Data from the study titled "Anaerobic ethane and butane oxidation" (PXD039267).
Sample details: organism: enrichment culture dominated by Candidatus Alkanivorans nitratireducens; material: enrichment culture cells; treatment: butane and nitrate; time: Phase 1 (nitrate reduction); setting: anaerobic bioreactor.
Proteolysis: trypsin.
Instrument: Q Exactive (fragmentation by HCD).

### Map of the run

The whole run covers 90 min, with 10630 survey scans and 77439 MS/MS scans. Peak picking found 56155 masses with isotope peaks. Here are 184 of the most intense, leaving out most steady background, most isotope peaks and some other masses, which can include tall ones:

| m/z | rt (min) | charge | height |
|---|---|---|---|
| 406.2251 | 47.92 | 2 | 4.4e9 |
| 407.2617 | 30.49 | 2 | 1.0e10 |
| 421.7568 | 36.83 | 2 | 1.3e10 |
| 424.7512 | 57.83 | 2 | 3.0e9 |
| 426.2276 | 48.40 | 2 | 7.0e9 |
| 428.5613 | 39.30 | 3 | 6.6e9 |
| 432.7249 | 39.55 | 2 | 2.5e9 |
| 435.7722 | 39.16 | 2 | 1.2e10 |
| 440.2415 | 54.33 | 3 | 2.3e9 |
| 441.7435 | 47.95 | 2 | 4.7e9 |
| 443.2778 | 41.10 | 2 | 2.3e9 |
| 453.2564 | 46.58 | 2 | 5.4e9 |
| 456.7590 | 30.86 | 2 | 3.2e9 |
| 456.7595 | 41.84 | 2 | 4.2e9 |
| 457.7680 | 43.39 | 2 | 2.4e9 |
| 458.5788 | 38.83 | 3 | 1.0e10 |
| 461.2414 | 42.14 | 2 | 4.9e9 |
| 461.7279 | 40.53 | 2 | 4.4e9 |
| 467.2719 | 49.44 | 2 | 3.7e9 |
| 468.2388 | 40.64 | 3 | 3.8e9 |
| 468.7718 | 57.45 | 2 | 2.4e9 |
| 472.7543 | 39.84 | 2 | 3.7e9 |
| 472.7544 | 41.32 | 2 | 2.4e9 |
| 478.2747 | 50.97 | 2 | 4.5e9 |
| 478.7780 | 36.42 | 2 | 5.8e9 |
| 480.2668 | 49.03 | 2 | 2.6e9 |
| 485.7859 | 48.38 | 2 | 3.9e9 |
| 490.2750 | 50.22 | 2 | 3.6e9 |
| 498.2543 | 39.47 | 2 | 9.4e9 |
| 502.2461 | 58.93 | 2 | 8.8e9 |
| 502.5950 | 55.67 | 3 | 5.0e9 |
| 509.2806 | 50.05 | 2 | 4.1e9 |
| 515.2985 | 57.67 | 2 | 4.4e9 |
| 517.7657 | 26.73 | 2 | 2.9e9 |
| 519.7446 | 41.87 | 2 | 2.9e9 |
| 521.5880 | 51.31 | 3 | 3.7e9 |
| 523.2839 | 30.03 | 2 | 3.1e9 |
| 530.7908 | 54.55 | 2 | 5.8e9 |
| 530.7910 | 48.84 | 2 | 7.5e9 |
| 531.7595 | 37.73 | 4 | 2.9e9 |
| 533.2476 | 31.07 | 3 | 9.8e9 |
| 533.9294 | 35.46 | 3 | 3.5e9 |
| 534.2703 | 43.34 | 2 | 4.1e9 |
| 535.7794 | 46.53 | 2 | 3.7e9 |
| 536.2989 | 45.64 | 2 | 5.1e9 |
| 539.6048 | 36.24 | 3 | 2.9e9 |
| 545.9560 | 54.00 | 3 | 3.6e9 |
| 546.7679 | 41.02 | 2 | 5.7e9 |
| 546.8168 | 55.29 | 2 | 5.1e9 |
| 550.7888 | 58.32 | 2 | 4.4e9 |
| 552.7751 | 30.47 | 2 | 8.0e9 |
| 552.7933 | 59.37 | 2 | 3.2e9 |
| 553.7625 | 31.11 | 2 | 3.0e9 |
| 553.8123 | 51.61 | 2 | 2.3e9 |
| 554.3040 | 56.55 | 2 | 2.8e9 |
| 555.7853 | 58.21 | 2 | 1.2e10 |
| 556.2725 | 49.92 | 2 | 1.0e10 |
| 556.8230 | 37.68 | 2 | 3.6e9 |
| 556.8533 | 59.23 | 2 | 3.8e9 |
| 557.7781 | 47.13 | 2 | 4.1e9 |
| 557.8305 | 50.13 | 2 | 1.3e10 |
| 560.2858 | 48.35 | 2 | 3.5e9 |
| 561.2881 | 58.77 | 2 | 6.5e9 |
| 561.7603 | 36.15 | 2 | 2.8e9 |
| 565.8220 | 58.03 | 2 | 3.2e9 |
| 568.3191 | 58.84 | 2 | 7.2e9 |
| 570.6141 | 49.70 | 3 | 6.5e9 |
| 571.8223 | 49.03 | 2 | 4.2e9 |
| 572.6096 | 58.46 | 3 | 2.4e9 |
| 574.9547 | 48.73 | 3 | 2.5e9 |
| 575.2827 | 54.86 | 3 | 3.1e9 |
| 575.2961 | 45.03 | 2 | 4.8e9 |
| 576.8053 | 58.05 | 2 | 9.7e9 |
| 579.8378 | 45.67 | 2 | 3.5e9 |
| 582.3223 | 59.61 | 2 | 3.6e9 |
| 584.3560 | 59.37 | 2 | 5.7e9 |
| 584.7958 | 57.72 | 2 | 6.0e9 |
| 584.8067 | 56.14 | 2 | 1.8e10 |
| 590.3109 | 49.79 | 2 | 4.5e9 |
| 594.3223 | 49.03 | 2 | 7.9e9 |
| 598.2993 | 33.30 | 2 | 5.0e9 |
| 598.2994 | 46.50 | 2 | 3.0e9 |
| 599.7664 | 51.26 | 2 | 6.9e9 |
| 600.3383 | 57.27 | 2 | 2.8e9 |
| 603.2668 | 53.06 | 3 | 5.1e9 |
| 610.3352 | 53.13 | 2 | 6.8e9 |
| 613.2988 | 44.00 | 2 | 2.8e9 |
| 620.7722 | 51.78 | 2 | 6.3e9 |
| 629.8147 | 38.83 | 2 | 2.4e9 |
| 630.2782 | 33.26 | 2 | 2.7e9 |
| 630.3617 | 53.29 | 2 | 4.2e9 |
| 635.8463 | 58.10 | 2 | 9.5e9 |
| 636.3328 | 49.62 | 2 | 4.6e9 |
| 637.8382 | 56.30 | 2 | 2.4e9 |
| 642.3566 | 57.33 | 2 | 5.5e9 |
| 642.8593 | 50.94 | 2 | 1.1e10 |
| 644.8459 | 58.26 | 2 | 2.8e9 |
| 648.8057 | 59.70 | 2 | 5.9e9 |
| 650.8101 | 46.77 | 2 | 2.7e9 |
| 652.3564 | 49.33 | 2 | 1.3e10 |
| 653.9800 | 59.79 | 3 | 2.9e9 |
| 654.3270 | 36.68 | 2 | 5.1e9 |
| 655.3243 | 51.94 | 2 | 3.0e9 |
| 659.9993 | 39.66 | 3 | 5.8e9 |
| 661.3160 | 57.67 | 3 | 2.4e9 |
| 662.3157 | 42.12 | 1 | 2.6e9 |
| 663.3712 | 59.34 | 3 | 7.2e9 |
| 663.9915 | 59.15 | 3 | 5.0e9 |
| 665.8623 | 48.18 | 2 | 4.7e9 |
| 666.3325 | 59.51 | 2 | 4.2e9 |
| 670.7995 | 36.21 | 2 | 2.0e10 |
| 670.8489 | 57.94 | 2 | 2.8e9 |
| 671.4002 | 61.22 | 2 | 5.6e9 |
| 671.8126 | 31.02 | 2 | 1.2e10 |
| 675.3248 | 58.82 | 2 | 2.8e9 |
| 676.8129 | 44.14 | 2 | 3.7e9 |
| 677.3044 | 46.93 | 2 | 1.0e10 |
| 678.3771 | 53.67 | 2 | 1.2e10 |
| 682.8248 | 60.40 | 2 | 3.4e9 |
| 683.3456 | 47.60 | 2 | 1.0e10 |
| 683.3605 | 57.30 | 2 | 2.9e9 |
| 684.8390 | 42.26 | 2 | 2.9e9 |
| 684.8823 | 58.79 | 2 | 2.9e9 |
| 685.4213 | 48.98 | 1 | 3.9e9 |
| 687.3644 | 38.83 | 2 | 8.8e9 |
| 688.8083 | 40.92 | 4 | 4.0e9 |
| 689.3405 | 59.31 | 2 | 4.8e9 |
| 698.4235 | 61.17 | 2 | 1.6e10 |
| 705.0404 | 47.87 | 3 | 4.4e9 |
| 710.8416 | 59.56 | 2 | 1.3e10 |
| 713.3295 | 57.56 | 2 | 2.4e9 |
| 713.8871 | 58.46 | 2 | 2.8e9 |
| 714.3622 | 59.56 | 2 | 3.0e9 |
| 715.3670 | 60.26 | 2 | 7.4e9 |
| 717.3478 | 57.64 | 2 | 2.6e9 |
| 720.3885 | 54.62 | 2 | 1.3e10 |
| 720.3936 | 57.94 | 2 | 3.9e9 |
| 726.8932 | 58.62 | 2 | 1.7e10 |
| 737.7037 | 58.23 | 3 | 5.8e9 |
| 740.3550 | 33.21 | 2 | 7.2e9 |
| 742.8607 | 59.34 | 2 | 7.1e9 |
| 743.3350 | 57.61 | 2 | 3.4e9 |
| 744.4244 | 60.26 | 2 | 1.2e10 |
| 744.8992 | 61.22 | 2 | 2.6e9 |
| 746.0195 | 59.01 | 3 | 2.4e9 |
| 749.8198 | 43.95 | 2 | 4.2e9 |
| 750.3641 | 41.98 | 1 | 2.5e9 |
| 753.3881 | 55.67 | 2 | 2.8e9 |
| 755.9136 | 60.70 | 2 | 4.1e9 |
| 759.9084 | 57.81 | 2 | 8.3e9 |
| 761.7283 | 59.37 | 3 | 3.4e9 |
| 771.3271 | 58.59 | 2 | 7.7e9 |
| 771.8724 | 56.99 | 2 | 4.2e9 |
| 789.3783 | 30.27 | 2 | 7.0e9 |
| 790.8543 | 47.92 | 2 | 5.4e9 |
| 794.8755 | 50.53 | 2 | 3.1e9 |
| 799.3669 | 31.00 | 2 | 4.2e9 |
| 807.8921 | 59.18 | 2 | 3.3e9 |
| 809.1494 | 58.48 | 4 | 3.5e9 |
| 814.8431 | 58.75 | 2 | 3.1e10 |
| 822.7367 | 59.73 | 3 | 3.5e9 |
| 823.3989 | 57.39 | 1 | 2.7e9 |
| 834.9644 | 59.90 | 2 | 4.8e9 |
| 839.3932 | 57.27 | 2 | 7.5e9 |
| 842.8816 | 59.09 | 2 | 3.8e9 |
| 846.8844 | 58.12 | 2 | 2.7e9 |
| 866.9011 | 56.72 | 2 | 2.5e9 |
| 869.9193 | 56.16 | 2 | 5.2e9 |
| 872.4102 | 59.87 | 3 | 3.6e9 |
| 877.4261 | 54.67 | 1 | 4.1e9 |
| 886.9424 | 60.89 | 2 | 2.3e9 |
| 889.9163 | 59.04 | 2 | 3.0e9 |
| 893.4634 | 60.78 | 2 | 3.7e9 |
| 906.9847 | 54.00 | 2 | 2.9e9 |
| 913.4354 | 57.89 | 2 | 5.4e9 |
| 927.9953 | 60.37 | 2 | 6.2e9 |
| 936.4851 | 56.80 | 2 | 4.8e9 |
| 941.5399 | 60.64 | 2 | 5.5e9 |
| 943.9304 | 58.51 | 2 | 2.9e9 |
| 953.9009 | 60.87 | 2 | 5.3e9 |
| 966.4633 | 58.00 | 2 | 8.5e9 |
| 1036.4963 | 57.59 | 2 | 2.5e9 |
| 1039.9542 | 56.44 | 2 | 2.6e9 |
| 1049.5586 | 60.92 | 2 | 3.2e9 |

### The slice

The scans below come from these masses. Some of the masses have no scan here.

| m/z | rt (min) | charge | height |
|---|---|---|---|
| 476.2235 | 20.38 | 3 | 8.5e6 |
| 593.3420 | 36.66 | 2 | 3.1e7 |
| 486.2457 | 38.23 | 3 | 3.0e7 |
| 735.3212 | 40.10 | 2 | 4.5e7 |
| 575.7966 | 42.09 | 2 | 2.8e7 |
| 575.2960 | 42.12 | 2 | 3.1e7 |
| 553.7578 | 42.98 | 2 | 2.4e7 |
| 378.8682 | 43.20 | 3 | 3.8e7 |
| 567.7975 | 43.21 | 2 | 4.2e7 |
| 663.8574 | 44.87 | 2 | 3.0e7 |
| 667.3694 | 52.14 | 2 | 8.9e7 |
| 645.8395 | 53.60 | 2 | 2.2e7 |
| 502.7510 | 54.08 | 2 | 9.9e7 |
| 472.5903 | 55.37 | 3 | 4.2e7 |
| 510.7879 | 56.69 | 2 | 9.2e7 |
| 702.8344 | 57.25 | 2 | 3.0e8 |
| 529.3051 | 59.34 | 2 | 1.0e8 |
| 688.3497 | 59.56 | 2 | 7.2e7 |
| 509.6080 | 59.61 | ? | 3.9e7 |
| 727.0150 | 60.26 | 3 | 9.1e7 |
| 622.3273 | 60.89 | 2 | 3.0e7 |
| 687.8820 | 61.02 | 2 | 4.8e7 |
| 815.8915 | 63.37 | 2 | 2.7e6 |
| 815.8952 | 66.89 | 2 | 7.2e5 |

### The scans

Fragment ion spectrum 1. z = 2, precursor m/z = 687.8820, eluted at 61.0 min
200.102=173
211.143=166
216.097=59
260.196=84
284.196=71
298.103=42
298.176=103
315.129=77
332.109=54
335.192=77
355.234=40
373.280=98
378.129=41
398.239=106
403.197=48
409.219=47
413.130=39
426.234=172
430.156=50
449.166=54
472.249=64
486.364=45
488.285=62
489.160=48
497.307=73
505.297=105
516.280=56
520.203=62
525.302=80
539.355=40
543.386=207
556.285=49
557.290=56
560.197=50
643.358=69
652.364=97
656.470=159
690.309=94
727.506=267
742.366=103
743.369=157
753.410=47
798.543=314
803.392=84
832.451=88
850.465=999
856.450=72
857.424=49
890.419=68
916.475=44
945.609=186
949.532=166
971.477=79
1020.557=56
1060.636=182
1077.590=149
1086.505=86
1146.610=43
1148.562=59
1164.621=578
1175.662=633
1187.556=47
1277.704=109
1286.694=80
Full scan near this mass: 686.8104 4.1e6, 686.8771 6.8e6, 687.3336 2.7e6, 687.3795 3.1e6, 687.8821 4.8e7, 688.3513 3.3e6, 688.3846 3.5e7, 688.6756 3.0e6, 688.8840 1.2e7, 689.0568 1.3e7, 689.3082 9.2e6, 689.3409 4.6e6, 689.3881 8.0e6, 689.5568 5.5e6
Fragment matches:
m/z 260.196: y2+ +LK
m/z 373.280: y3+ +L
m/z 486.364: y4+ +L
m/z 543.386: y5+ +G
m/z 656.470: y6+ +L
m/z 727.506: y7+ +A
m/z 798.543: y8+ +A
m/z 945.609: y9+ +F
m/z 1060.636: y10+ +D
m/z 1175.662: y11+ +D
m/z 652.364: y12++ +Q
m/z 200.102: b2+ +AQ
m/z 315.129: b3+ +D
m/z 430.156: b4+ +D
m/z 1286.694: y12-NH3+
m/z 643.358: y12-H2O++
m/z 298.103: b3-NH3+
m/z 413.130: b4-NH3+
m/z 560.197: b5-NH3+
m/z 284.196: LGL internal
m/z 355.234: ALGL internal
m/z 378.129: DDF internal
m/z 449.166: DDFA internal
First choice: AQDDFAALGLLLK (confidence 99%)

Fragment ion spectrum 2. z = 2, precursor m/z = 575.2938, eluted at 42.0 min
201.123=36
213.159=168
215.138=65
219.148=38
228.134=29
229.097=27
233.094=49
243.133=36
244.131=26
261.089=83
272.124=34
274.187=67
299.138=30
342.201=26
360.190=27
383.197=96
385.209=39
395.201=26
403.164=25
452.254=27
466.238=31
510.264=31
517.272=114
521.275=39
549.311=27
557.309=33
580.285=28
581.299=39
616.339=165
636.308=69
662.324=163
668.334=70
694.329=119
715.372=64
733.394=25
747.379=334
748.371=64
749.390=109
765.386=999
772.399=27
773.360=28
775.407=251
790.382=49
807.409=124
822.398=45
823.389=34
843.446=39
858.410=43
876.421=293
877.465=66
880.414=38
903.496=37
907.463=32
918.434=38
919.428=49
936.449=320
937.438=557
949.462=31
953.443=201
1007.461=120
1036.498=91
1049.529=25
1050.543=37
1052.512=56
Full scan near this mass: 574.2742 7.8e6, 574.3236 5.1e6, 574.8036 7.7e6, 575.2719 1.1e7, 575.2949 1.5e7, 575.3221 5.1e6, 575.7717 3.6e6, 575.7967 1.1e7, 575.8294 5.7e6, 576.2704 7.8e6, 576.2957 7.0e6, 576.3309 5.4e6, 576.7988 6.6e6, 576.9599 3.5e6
Fragment matches:
m/z 510.264: y4+
m/z 581.299: y5+ +A
m/z 668.334: y6+ +S
m/z 765.386: y7+ +P
m/z 383.197: y7++
m/z 880.414: y8+ +D
m/z 937.438: y9+ +G
m/z 1036.498: y10+ +V
m/z 213.159: b2+ +IV
m/z 385.209: b4+ +GD
m/z 747.379: y7-H2O+
m/z 919.428: y9-H2O+
m/z 272.124: VGD internal
First choice: IVGDPSATFSR (confidence 90%)

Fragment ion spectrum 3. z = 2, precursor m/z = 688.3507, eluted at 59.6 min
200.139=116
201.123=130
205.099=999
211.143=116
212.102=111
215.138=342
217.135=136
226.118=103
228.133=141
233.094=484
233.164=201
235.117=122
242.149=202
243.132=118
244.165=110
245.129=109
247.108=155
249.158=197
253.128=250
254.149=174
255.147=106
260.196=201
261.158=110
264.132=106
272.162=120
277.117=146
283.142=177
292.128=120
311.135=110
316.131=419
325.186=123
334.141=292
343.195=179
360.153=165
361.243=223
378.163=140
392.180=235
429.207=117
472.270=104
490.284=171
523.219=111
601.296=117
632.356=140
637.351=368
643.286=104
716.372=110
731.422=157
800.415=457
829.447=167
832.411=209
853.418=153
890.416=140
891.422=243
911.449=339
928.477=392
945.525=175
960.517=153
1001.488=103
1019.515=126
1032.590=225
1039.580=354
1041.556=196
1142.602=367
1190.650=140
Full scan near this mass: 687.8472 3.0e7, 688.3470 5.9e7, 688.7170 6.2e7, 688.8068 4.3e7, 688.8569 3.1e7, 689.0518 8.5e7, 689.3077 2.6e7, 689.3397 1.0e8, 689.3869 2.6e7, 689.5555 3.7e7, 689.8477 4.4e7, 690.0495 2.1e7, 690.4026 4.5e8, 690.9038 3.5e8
Fragment matches:
m/z 260.196: y2+ +LK
m/z 361.243: y3+ +T
m/z 490.284: y4+ +E
m/z 637.351: y5+ +F
m/z 800.415: y6+ +Y
m/z 928.477: y7+ +Q
m/z 1041.556: y8+ +L
m/z 1142.602: y9+ +T
m/z 233.094: b2+ +TM
m/z 334.141: b3+ +T
m/z 472.270: y4-H2O+
m/z 911.449: y7-NH3+
m/z 316.131: b3-H2O+
m/z 205.099: a2+
m/z 325.186: TLQ-H2O internal
m/z 343.195: TLQ internal
m/z 360.153: FET-H2O internal
m/z 378.163: FET internal
First choice: TMTLQYFETLK via the M+1 peak (confidence 99%)

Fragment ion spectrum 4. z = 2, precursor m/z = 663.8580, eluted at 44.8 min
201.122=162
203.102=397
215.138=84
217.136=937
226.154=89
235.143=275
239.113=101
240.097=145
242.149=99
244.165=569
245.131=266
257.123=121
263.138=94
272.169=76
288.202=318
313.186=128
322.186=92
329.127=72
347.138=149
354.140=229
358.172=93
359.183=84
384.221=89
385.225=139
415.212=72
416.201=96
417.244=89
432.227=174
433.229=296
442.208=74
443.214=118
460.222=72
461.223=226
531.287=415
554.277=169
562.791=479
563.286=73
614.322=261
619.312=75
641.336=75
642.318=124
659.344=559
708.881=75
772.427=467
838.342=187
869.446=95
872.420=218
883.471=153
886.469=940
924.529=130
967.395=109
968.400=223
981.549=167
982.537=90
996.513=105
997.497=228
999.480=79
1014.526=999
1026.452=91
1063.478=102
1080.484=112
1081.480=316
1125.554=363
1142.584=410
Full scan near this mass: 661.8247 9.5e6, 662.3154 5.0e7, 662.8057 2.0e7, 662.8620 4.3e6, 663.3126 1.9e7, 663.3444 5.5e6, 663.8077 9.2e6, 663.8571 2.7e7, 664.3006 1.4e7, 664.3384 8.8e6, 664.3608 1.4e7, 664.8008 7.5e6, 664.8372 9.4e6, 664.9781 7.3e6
Fragment matches:
m/z 288.202: y2+ +LR
m/z 417.244: y3+ +E
m/z 531.287: y4+ +N
m/z 659.344: y5+ +Q
m/z 772.427: y6+ +L
m/z 886.469: y7+ +N
m/z 1014.526: y8+ +Q
m/z 1142.584: y9+ +Q
m/z 313.186: b3+ +ALQ
m/z 641.336: y5-H2O+
m/z 642.318: y5-NH3+
m/z 869.446: y7-NH3+
m/z 996.513: y8-H2O+
m/z 997.497: y8-NH3+
m/z 1125.554: y9-NH3+
m/z 562.791: y9-H2O++
m/z 563.286: y9-NH3++
m/z 242.149: LQ internal
m/z 257.123: QQ internal
First choice: ALQQNLQNELR (confidence 99%)

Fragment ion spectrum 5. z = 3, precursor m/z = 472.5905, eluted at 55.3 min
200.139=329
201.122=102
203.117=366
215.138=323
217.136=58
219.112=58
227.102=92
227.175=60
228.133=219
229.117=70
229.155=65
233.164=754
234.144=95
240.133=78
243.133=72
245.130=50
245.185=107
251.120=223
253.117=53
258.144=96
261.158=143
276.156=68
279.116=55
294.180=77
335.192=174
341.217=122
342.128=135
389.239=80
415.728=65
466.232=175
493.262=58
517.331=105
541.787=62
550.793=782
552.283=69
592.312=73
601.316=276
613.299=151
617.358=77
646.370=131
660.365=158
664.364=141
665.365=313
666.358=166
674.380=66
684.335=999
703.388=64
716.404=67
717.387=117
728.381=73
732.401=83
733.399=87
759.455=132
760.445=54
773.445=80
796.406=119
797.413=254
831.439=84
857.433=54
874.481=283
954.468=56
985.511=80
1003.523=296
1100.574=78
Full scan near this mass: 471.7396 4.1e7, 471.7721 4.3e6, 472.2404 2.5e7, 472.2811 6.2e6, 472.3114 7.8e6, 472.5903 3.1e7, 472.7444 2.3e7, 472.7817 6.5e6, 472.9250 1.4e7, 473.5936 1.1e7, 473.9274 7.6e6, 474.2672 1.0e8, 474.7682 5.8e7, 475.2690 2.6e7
Fragment matches:
m/z 276.156: y2+ +EK
m/z 389.239: y3+ +I
m/z 517.331: y4+ +K
m/z 646.370: y5+ +E
m/z 759.455: y6+ +L
m/z 874.481: y7+ +D
m/z 1003.523: y8+ +E
m/z 1100.574: y9+ +P
m/z 550.793: y9++
m/z 601.316: y10++ +T
m/z 215.138: b2+ +TL
m/z 258.144: y2-H2O+
m/z 985.511: y8-H2O+
m/z 493.262: y8-H2O++
m/z 541.787: y9-H2O++
m/z 592.312: y10-H2O++
m/z 342.128: PED internal
First choice: TLTPEDLEKIEK (confidence 99%)

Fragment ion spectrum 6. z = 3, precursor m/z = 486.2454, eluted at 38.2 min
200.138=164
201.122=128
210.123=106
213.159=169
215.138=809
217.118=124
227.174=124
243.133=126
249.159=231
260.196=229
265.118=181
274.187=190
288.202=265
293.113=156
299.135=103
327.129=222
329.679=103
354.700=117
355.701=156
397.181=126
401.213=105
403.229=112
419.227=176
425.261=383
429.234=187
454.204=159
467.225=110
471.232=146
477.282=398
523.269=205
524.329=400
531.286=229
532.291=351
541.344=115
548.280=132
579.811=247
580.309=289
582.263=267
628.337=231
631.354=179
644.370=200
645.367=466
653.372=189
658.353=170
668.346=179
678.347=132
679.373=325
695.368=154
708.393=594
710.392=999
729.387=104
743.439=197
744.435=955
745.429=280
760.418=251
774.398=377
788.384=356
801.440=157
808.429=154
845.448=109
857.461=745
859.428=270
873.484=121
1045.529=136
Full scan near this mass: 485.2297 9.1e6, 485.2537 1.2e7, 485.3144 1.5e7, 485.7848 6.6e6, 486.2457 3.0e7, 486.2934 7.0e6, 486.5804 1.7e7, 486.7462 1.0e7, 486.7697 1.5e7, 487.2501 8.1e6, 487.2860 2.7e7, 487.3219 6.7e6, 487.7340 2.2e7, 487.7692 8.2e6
Fragment matches:
m/z 288.202: y2+ +LR
m/z 425.261: y3+ +H
m/z 524.329: y4+ +V
m/z 653.372: y5+ +E
m/z 710.392: y6+ +G
m/z 355.701: y6++
m/z 857.461: y7+ +F
m/z 429.234: y7++
m/z 327.129: b4-NH3+
m/z 397.181: b5-H2O+
m/z 454.204: b6-H2O+
m/z 582.263: b7-H2O+
First choice: QTGGAGQFGEVHLR (confidence 90%)

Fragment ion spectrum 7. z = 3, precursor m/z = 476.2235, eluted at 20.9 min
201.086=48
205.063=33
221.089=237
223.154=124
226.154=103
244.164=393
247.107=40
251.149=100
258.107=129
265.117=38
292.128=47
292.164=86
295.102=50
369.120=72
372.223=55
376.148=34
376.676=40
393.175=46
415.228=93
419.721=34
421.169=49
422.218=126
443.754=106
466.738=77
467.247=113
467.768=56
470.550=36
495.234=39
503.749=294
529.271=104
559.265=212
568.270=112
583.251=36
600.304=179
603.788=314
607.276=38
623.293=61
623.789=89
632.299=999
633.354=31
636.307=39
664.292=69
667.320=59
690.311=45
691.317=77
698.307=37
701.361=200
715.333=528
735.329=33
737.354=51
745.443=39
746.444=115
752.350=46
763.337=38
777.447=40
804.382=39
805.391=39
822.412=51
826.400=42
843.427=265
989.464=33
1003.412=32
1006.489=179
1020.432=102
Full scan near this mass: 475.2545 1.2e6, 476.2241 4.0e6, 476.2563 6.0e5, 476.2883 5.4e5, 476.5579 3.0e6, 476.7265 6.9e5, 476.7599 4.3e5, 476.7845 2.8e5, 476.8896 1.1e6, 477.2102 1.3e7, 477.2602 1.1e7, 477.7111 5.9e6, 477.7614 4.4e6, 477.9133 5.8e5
Fragment matches: none
First choice: no reliable match

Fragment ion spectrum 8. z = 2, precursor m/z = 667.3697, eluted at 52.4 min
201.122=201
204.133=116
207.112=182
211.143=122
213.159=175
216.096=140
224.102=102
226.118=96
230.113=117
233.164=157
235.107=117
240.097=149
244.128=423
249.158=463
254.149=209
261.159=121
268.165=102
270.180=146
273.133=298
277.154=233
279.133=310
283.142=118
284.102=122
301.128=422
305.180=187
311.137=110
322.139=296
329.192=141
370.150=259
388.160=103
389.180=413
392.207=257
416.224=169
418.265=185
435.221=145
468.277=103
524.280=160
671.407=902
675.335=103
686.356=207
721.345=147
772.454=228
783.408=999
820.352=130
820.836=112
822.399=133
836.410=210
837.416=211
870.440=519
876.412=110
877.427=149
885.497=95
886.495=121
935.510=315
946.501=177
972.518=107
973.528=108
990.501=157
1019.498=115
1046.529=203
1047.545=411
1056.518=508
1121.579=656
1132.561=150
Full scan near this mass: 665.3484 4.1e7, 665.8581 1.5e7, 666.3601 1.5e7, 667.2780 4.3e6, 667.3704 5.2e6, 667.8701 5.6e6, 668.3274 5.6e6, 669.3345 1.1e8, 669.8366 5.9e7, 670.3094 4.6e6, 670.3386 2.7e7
Fragment matches:
m/z 204.133: y2+ +GK
m/z 305.180: y3+ +T
m/z 418.265: y4+ +I
m/z 671.407: y7+ +PGV
m/z 772.454: y8+ +T
m/z 935.510: y9+ +Y
m/z 1121.579: y11+ +GE
m/z 213.159: b2+ +LV
m/z 270.180: b3+ +G
m/z 254.149: PGV internal
m/z 468.277: PGVIT internal
First choice: LVGEYTPGVITGK (confidence 99%)

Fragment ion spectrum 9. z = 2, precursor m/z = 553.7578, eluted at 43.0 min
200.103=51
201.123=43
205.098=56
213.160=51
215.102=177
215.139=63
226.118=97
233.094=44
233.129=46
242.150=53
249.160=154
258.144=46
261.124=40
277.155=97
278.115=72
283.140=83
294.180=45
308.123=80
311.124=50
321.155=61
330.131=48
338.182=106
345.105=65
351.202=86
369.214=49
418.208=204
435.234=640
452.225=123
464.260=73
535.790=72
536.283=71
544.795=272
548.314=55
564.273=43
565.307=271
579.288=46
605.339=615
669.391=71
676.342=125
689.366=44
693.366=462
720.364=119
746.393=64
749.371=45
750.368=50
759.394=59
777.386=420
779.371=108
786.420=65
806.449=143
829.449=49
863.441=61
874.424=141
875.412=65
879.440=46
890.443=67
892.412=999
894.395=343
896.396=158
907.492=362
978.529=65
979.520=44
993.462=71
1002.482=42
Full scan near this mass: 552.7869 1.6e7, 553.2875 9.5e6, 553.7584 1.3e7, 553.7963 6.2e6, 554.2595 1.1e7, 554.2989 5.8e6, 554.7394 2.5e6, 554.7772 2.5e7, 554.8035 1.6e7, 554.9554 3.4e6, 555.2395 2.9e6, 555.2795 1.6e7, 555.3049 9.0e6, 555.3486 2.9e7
Fragment matches:
m/z 338.182: y2+ +YR
m/z 435.234: y3+ +P
m/z 548.314: y4+ +I
m/z 605.339: y5+ +G
m/z 720.364: y6+ +D
m/z 777.386: y7+ +G
m/z 892.412: y8+ +D
m/z 215.102: b2+ +DV
m/z 330.131: b3+ +D
m/z 321.155: y2-NH3+
m/z 418.208: y3-NH3+
m/z 233.129: PY-CO internal
m/z 261.124: PY internal
m/z 345.105: DGDG internal
First choice: DVDGDGIPYR (confidence 99%)

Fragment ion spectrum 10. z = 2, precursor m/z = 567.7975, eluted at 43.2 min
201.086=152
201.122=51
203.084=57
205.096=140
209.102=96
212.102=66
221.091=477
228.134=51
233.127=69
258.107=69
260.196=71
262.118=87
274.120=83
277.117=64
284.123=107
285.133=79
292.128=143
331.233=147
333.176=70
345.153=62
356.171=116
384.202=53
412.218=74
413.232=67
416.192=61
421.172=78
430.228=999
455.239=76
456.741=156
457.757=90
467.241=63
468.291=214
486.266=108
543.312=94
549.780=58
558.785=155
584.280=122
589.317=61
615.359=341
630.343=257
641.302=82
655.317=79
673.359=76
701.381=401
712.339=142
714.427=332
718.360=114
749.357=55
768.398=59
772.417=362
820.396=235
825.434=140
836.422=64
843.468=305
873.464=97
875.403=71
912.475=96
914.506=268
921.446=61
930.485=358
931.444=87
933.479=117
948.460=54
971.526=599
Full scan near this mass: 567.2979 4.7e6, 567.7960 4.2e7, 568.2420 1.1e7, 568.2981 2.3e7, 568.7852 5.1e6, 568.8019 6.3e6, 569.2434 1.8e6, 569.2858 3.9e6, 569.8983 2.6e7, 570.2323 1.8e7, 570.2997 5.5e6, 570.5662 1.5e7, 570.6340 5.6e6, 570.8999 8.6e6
Fragment matches:
m/z 260.196: y2+ +LK
m/z 331.233: y3+ +A
m/z 468.291: y4+ +H
m/z 615.359: y5+ +F
m/z 714.427: y6+ +V
m/z 843.468: y7+ +E
m/z 914.506: y8+ +A
m/z 457.757: y8++
m/z 971.526: y9+ +G
m/z 486.266: y9++
m/z 221.091: b2+ +YG
m/z 292.128: b3+ +A
m/z 421.172: b4+ +E
m/z 875.403: b8+
m/z 413.232: y7-H2O++
m/z 203.084: b2-H2O+
m/z 274.120: b3-H2O+
m/z 258.107: GAE internal
m/z 356.171: FHA internal
m/z 384.202: VFH internal
m/z 455.239: VFHA internal
First choice: YGAEVFHALK (confidence 99%)

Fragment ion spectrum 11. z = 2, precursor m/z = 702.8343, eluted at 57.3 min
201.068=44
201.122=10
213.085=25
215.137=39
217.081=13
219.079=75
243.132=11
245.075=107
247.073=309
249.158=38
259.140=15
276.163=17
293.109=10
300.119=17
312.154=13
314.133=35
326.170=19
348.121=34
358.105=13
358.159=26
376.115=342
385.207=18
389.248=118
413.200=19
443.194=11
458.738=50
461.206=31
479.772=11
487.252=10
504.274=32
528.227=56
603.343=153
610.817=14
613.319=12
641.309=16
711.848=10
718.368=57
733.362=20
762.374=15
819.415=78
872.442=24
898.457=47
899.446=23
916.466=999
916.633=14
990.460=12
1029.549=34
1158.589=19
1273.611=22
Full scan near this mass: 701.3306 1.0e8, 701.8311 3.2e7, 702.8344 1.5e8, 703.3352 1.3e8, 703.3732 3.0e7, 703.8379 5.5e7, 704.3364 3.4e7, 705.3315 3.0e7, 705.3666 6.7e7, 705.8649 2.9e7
Fragment matches:
m/z 276.163: y2+ +TR
m/z 389.248: y3+ +I
m/z 504.274: y4+ +D
m/z 603.343: y5+ +V
m/z 718.368: y6+ +D
m/z 819.415: y7+ +T
m/z 916.466: y8+ +P
m/z 458.738: y8++
m/z 1029.549: y9+ +I
m/z 1158.589: y10+ +E
m/z 1273.611: y11+ +D
m/z 247.073: b2+ +MD
m/z 376.115: b3+ +E
m/z 259.140: y2-NH3+
m/z 487.252: y4-NH3+
m/z 898.457: y8-H2O+
m/z 899.446: y8-NH3+
m/z 358.105: b3-H2O+
m/z 219.079: a2+
m/z 348.121: a3+
m/z 215.137: IT internal
m/z 217.081: TD internal
m/z 243.132: EI internal
m/z 245.075: DE internal
m/z 314.133: PTD internal
m/z 358.159: DEI internal
m/z 413.200: PTDV internal
m/z 528.227: PTDVD internal
m/z 641.309: PTDVDI internal
First choice: MDEIPTDVDITR (confidence 99%)

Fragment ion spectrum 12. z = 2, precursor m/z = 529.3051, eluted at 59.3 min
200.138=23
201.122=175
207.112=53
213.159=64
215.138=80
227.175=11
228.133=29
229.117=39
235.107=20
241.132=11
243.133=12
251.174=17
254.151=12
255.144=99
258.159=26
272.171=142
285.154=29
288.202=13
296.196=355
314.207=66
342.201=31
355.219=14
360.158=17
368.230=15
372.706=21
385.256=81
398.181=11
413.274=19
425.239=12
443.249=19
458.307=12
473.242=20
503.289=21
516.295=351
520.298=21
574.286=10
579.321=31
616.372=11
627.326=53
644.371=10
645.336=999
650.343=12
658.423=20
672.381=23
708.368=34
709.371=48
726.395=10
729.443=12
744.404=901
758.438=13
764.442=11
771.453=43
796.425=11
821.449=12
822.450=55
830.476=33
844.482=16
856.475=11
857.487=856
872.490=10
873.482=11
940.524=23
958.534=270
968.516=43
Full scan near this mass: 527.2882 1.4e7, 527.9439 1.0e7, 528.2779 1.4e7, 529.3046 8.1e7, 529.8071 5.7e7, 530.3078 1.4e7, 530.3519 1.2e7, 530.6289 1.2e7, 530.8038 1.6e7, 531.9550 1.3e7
Fragment matches:
m/z 272.171: y2+ +PR
m/z 385.256: y3+ +L
m/z 516.295: y4+ +M
m/z 645.336: y5+ +E
m/z 744.404: y6+ +V
m/z 372.706: y6++
m/z 857.487: y7+ +L
m/z 958.534: y8+ +T
m/z 201.122: b2+ +VT
m/z 314.207: b3+ +L
m/z 413.274: b4+ +V
m/z 255.144: y2-NH3+
m/z 368.230: y3-NH3+
m/z 627.326: y5-H2O+
m/z 726.395: y6-H2O+
m/z 940.524: y8-H2O+
m/z 296.196: b3-H2O+
m/z 520.298: prec-H2O++
m/z 213.159: LV internal
m/z 215.138: TL internal
m/z 229.117: VE internal
m/z 342.201: LVE internal
m/z 360.158: VEM internal
m/z 443.249: TLVE internal
m/z 473.242: LVEM internal
First choice: VTLVEMLPR (confidence 99%)

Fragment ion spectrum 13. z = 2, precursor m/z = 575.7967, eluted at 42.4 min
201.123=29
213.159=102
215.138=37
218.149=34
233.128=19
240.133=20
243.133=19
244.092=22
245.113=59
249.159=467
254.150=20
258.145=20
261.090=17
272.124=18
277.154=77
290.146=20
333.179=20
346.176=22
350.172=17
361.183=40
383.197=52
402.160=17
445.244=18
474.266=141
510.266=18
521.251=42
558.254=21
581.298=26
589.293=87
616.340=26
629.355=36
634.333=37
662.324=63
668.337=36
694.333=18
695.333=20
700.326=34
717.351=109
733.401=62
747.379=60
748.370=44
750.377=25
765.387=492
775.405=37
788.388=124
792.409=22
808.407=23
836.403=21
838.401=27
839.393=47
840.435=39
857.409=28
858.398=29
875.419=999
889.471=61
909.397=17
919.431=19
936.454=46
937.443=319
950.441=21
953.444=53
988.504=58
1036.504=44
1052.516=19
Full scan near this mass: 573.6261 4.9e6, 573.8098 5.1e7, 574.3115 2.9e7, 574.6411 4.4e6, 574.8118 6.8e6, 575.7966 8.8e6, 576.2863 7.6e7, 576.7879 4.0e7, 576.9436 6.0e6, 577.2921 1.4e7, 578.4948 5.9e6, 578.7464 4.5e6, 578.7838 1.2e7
Fragment matches:
m/z 510.266: y4+
m/z 581.298: y5+ +A
m/z 668.337: y6+ +S
m/z 765.387: y7+ +P
m/z 383.197: y7++
m/z 937.443: y9+ +GD
m/z 1036.504: y10+ +V
m/z 213.159: b2+ +IV
m/z 747.379: y7-H2O+
m/z 919.431: y9-H2O+
m/z 272.124: VGD internal
First choice: IVGDPSATFSR via the M+1 peak (confidence 99%)

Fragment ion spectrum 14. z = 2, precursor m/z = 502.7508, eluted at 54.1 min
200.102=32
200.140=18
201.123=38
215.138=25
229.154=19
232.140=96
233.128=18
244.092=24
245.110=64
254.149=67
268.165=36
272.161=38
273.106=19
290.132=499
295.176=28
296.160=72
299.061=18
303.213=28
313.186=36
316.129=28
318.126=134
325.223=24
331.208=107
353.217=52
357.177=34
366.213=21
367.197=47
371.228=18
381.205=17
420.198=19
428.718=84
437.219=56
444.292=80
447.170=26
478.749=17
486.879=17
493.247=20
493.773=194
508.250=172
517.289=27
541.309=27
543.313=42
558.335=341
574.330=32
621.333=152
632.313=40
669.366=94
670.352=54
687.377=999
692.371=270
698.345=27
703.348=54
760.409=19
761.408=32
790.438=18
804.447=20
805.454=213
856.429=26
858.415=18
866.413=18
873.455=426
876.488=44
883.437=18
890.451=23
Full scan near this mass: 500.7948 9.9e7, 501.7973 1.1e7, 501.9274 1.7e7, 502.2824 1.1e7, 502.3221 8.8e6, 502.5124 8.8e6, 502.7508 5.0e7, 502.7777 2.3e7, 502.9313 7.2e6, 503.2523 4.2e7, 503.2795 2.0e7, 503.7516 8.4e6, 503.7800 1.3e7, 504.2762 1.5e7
Fragment matches:
m/z 232.140: y2+ +GR
m/z 331.208: y3+ +V
m/z 444.292: y4+ +L
m/z 558.335: y5+ +N
m/z 687.377: y6+ +E
m/z 873.455: y7+ +W
m/z 318.126: b2+ +MW
m/z 447.170: b3+ +E
m/z 541.309: y5-NH3+
m/z 669.366: y6-H2O+
m/z 670.352: y6-NH3+
m/z 856.429: y7-NH3+
m/z 428.718: y7-NH3++
m/z 290.132: a2+
m/z 244.092: EN internal
m/z 316.129: WE internal
m/z 357.177: ENL internal
First choice: MWENLVGR (confidence 99%)

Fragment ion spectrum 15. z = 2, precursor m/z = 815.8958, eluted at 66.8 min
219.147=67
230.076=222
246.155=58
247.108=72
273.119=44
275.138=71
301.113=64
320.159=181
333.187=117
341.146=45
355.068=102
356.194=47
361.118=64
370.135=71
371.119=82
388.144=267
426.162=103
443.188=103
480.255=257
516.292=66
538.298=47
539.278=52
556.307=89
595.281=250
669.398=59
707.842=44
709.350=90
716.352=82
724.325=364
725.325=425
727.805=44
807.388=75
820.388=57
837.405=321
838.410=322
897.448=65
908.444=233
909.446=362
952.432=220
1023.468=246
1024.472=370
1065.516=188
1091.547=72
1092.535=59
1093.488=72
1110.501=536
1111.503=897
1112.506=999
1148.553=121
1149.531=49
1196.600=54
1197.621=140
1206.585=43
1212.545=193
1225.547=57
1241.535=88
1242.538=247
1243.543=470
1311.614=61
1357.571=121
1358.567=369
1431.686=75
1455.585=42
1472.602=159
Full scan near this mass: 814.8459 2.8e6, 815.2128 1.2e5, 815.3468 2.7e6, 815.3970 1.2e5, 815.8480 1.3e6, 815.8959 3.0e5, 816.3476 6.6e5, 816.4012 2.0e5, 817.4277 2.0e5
Fragment matches:
m/z 709.350: y6+
m/z 837.405: y7+ +Q
m/z 952.432: y8+ +D
m/z 1065.516: y9+ +L
m/z 1212.545: y10+ +M[+15.9949]
m/z 1311.614: y11+ +V
m/z 320.159: b3+ +TAF
m/z 820.388: y7-NH3+
m/z 1148.553: y10-CH4SO+
m/z 838.410: y7+ M+1
First choice: TAFVM[+15.9949]LDQANDYVK (confidence 90%)

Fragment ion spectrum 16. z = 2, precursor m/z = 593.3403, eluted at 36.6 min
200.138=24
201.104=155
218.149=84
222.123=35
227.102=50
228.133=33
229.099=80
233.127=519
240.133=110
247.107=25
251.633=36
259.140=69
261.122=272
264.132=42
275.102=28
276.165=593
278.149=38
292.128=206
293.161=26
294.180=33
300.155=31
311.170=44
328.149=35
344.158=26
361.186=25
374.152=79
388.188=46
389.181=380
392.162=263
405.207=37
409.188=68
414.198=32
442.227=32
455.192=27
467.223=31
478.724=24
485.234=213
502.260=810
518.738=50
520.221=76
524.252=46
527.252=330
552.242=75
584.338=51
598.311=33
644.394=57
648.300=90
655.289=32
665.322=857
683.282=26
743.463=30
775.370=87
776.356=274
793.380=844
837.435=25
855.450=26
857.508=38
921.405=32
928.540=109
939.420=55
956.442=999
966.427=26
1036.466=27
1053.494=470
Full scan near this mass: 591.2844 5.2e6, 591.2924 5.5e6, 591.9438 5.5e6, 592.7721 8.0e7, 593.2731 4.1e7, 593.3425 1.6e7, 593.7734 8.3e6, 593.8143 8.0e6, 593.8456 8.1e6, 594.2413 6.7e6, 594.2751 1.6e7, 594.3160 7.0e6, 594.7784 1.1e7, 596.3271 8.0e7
Fragment matches:
m/z 218.149: y2+ +AK
m/z 644.394: y6+
m/z 743.463: y7+ +V
m/z 857.508: y8+ +N
m/z 928.540: y9+ +A
m/z 855.450: b8+
m/z 200.138: y2-H2O+
m/z 240.133: b2-H2O+
m/z 311.170: b3-H2O+
m/z 837.435: b8-H2O+
m/z 584.338: prec-H2O++
First choice: EKANVEALIAK (confidence 90%)

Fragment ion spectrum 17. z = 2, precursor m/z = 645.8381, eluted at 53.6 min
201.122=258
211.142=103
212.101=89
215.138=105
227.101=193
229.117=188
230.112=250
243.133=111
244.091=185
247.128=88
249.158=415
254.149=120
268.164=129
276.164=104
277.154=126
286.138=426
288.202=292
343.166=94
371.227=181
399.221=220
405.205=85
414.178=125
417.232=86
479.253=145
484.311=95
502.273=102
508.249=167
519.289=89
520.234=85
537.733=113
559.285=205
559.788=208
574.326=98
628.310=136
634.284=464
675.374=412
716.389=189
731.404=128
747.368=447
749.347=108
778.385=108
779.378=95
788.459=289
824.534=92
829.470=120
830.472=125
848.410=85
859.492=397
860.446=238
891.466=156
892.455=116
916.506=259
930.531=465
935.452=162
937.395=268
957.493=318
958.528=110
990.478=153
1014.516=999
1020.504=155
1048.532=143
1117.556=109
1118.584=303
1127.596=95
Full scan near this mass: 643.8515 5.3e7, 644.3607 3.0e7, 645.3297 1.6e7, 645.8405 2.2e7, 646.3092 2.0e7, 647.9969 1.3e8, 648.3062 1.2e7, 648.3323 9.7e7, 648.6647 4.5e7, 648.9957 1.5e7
Fragment matches:
m/z 276.164: y2+ +TR
m/z 405.205: y3+ +E
m/z 520.234: y4+ +D
m/z 634.284: y5+ +N
m/z 747.368: y6+ +I
m/z 860.446: y7+ +L
m/z 957.493: y8+ +P
m/z 479.253: y8++
m/z 1014.516: y9+ +G
m/z 1127.596: y10+ +L
m/z 277.154: b2+ +YL
m/z 249.158: a2+
m/z 268.164: LGP internal
First choice: YLGPLINDETR (confidence 99%)

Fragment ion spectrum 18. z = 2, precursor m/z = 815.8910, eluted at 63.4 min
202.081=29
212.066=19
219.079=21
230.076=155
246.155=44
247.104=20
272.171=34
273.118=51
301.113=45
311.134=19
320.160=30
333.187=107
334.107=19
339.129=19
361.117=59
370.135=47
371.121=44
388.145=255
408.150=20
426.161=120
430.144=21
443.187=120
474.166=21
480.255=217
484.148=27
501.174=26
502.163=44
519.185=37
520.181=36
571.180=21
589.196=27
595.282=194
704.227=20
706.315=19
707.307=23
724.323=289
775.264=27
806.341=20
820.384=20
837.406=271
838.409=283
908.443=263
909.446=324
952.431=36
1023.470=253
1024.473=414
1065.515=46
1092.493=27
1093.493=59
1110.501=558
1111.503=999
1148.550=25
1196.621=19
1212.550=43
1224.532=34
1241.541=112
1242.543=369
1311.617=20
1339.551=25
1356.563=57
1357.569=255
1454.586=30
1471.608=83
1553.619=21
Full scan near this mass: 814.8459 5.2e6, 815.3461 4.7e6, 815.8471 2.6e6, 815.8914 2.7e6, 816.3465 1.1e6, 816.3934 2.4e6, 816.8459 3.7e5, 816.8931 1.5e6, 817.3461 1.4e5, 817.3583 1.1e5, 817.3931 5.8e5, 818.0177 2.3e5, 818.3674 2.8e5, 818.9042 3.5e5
The same precursor as scan 15, but 3 min earlier. The peaks in common include that scan's b3+, y7+, y8+, y9+, y10+ and y11+.
Fragment matches:
m/z 837.406: y7+
m/z 952.431: y8+ +D
m/z 1065.515: y9+ +L
m/z 1212.550: y10+ +M[+15.9949]
m/z 1311.617: y11+ +V
m/z 320.160: b3+ +TAF
m/z 820.384: y7-NH3+
m/z 1148.550: y10-CH4SO+
m/z 838.409: y7+ M+1
First choice: TAFVM[+15.9949]LDQANDYVK (confidence 90%)

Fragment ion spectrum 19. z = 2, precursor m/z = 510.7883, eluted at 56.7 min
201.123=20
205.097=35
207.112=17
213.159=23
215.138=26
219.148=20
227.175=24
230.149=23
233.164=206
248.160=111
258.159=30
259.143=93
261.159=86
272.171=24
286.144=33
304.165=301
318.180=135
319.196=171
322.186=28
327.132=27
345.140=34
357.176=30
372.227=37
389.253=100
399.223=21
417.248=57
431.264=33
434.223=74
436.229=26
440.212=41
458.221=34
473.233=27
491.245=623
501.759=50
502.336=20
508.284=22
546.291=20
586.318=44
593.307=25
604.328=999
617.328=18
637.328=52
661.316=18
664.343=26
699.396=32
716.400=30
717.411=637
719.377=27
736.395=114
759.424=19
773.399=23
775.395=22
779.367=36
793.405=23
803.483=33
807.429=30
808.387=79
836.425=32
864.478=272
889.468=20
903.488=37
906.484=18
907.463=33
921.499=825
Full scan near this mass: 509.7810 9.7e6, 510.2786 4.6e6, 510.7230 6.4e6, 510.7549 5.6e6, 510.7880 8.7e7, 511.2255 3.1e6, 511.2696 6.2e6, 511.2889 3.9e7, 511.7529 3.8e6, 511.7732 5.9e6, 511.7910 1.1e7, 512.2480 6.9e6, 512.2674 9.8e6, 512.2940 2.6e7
Fragment matches:
m/z 248.160: y2+ +TK
m/z 319.196: y3+ +A
m/z 434.223: y4+ +D
m/z 491.245: y5+ +G
m/z 604.328: y6+ +L
m/z 717.411: y7+ +L
m/z 864.478: y8+ +F
m/z 921.499: y9+ +G
m/z 304.165: b3+ +VGF
m/z 417.248: b4+ +L
m/z 230.149: y2-H2O+
m/z 473.233: y5-H2O+
m/z 586.318: y6-H2O+
m/z 699.396: y7-H2O+
m/z 903.488: y9-H2O+
m/z 389.253: a4+
m/z 205.097: GF internal
m/z 227.175: LL internal
m/z 233.164: FL-CO internal
m/z 261.159: FL internal
m/z 318.180: GFL internal
m/z 345.140: GDAT internal
m/z 357.176: LGDA internal
m/z 399.223: LLGD internal
m/z 431.264: GFLL internal
First choice: VGFLLGDATK (confidence 99%)

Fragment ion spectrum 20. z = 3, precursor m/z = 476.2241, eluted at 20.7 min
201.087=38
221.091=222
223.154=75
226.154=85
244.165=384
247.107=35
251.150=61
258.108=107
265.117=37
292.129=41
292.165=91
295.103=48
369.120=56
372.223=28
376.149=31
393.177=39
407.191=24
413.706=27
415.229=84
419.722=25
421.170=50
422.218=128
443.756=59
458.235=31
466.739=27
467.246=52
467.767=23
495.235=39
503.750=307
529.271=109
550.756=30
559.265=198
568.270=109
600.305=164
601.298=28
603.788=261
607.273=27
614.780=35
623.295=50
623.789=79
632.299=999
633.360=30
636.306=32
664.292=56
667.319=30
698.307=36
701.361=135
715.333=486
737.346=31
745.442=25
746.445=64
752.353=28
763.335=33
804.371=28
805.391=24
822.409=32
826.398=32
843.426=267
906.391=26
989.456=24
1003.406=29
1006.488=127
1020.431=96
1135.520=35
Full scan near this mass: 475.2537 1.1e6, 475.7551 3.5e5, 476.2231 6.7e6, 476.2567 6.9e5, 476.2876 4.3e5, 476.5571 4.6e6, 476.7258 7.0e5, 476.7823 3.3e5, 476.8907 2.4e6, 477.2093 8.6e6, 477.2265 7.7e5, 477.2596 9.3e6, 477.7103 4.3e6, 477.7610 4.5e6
Fragment matches: none
First choice: unassigned

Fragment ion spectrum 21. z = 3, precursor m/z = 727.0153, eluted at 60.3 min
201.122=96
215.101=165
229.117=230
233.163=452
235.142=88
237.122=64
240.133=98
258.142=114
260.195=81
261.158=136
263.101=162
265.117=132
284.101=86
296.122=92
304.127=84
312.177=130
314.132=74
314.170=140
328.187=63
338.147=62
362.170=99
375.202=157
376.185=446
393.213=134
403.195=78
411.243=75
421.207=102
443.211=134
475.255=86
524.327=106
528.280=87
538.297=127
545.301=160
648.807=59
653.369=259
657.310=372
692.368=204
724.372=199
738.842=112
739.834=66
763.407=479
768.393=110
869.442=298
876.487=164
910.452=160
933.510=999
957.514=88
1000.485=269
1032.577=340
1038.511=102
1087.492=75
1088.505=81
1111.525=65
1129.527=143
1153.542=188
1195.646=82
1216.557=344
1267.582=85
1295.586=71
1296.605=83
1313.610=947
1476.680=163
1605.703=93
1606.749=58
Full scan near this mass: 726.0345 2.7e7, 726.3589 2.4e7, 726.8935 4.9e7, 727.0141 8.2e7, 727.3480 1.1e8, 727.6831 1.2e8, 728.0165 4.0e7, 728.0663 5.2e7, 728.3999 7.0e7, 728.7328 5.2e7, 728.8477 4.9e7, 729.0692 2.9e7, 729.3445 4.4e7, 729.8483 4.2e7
Fragment matches:
m/z 312.177: y2+ +HR
m/z 411.243: y3+ +V
m/z 524.327: y4+ +L
m/z 653.369: y5+ +E
m/z 768.393: y6+ +D
m/z 869.442: y7+ +T
m/z 1000.485: y8+ +M
m/z 1129.527: y9+ +E
m/z 1216.557: y10+ +S
m/z 1313.610: y11+ +P
m/z 657.310: y11++
m/z 1476.680: y12+ +Y
m/z 738.842: y12++
m/z 1605.703: y13+ +E
m/z 261.158: b2+ +IF
m/z 376.185: b3+ +D
m/z 475.255: b4+ +V
m/z 1111.525: y9-H2O+
m/z 1295.586: y11-H2O+
m/z 233.163: a2+
m/z 201.122: VE-CO internal
m/z 215.101: DV internal
m/z 229.117: VE internal
m/z 263.101: FD internal
m/z 296.122: PSE-H2O internal
m/z 314.132: PSE internal
m/z 314.170: DVV internal
m/z 328.187: VVE internal
m/z 362.170: FDV internal
m/z 443.211: DVVE internal
First choice: IFDVVEYPSEMTDELVHR (confidence 99%)

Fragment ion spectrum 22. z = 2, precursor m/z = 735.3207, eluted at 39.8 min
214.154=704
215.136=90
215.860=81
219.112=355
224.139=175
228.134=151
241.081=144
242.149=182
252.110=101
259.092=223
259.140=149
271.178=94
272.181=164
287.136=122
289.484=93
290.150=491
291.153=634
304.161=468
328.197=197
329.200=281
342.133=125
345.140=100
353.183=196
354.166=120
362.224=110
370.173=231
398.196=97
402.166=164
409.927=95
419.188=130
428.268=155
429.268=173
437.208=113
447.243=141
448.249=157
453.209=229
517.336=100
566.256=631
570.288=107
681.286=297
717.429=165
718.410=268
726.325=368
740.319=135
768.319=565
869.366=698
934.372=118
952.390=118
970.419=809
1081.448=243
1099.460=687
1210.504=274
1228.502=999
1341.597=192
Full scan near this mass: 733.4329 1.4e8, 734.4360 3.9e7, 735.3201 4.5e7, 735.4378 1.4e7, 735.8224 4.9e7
Fragment matches:
m/z 304.161: y2+ +RE
m/z 419.188: y3+ +D
m/z 566.256: y4+ +F
m/z 681.286: y5+ +D
m/z 768.319: y6+ +S
m/z 869.366: y7+ +T
m/z 970.419: y8+ +T
m/z 1099.460: y9+ +E
m/z 1228.502: y10+ +E
m/z 1341.597: y11+ +I
m/z 242.149: b2+ +QI
m/z 287.136: y2-NH3+
m/z 402.166: y3-NH3+
m/z 952.390: y8-H2O+
m/z 1081.448: y9-H2O+
m/z 1210.504: y10-H2O+
m/z 224.139: b2-H2O+
m/z 353.183: b3-H2O+
m/z 354.166: b3-NH3+
m/z 214.154: a2+
m/z 726.325: prec-H2O++
m/z 241.081: EE-H2O internal
m/z 259.092: EE internal
First choice: QIEETTSDFDRE (confidence 99%)

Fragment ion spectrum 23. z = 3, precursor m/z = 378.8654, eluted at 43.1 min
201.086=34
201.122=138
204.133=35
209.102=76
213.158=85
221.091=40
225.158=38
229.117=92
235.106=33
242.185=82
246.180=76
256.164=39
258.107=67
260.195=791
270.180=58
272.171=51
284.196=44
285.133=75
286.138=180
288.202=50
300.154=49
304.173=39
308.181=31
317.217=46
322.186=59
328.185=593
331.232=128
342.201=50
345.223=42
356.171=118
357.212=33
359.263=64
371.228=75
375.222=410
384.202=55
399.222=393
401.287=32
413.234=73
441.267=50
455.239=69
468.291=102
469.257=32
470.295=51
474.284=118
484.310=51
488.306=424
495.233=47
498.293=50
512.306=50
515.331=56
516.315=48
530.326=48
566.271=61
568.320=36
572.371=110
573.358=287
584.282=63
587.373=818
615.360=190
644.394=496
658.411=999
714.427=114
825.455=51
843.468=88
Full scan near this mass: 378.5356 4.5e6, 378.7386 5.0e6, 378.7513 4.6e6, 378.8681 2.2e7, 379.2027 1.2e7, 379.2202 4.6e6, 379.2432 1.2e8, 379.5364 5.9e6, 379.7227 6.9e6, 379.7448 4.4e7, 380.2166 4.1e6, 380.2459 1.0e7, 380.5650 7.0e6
Same neutral mass as scan 10, in a different charge state and at about the same time. The peaks in common include that scan's b2+, y2+, y3+, y4+, y5+, y6+ and y7+.
Fragment matches:
m/z 260.195: y2+ +LK
m/z 331.232: y3+ +A
m/z 468.291: y4+ +H
m/z 615.360: y5+ +F
m/z 308.181: y5++
m/z 714.427: y6+ +V
m/z 843.468: y7+ +E
m/z 221.091: b2+ +YG
m/z 242.185: y2-H2O+
m/z 825.455: y7-H2O+
m/z 413.234: y7-H2O++
First choice: YGAEVFHALK (confidence 90%)

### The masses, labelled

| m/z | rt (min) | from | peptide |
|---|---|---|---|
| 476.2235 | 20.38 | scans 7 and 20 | unknown |
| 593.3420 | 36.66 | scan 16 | EKANVEALIAK |
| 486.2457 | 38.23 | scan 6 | QTGGAGQFGEVHLR |
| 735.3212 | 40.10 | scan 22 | QIEETTSDFDRE |
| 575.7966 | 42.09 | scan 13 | IVGDPSATFSR via the M+1 peak |
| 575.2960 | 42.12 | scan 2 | IVGDPSATFSR |
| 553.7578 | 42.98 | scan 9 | DVDGDGIPYR |
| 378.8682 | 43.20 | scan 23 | YGAEVFHALK |
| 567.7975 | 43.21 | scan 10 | YGAEVFHALK |
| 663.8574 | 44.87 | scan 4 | ALQQNLQNELR |
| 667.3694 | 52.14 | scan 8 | LVGEYTPGVITGK |
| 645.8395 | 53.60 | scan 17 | YLGPLINDETR |
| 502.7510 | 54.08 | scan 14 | MWENLVGR |
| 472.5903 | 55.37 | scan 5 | TLTPEDLEKIEK |
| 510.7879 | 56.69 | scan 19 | VGFLLGDATK |
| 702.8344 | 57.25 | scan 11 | MDEIPTDVDITR |
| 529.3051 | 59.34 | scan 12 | VTLVEMLPR |
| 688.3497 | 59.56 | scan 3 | TMTLQYFETLK via the M+1 peak |
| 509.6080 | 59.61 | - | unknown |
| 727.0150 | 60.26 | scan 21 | IFDVVEYPSEMTDELVHR |
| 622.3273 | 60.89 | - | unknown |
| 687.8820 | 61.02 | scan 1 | AQDDFAALGLLLK |
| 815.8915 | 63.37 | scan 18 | TAFVM[+15.9949]LDQANDYVK |
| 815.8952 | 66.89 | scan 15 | TAFVM[+15.9949]LDQANDYVK |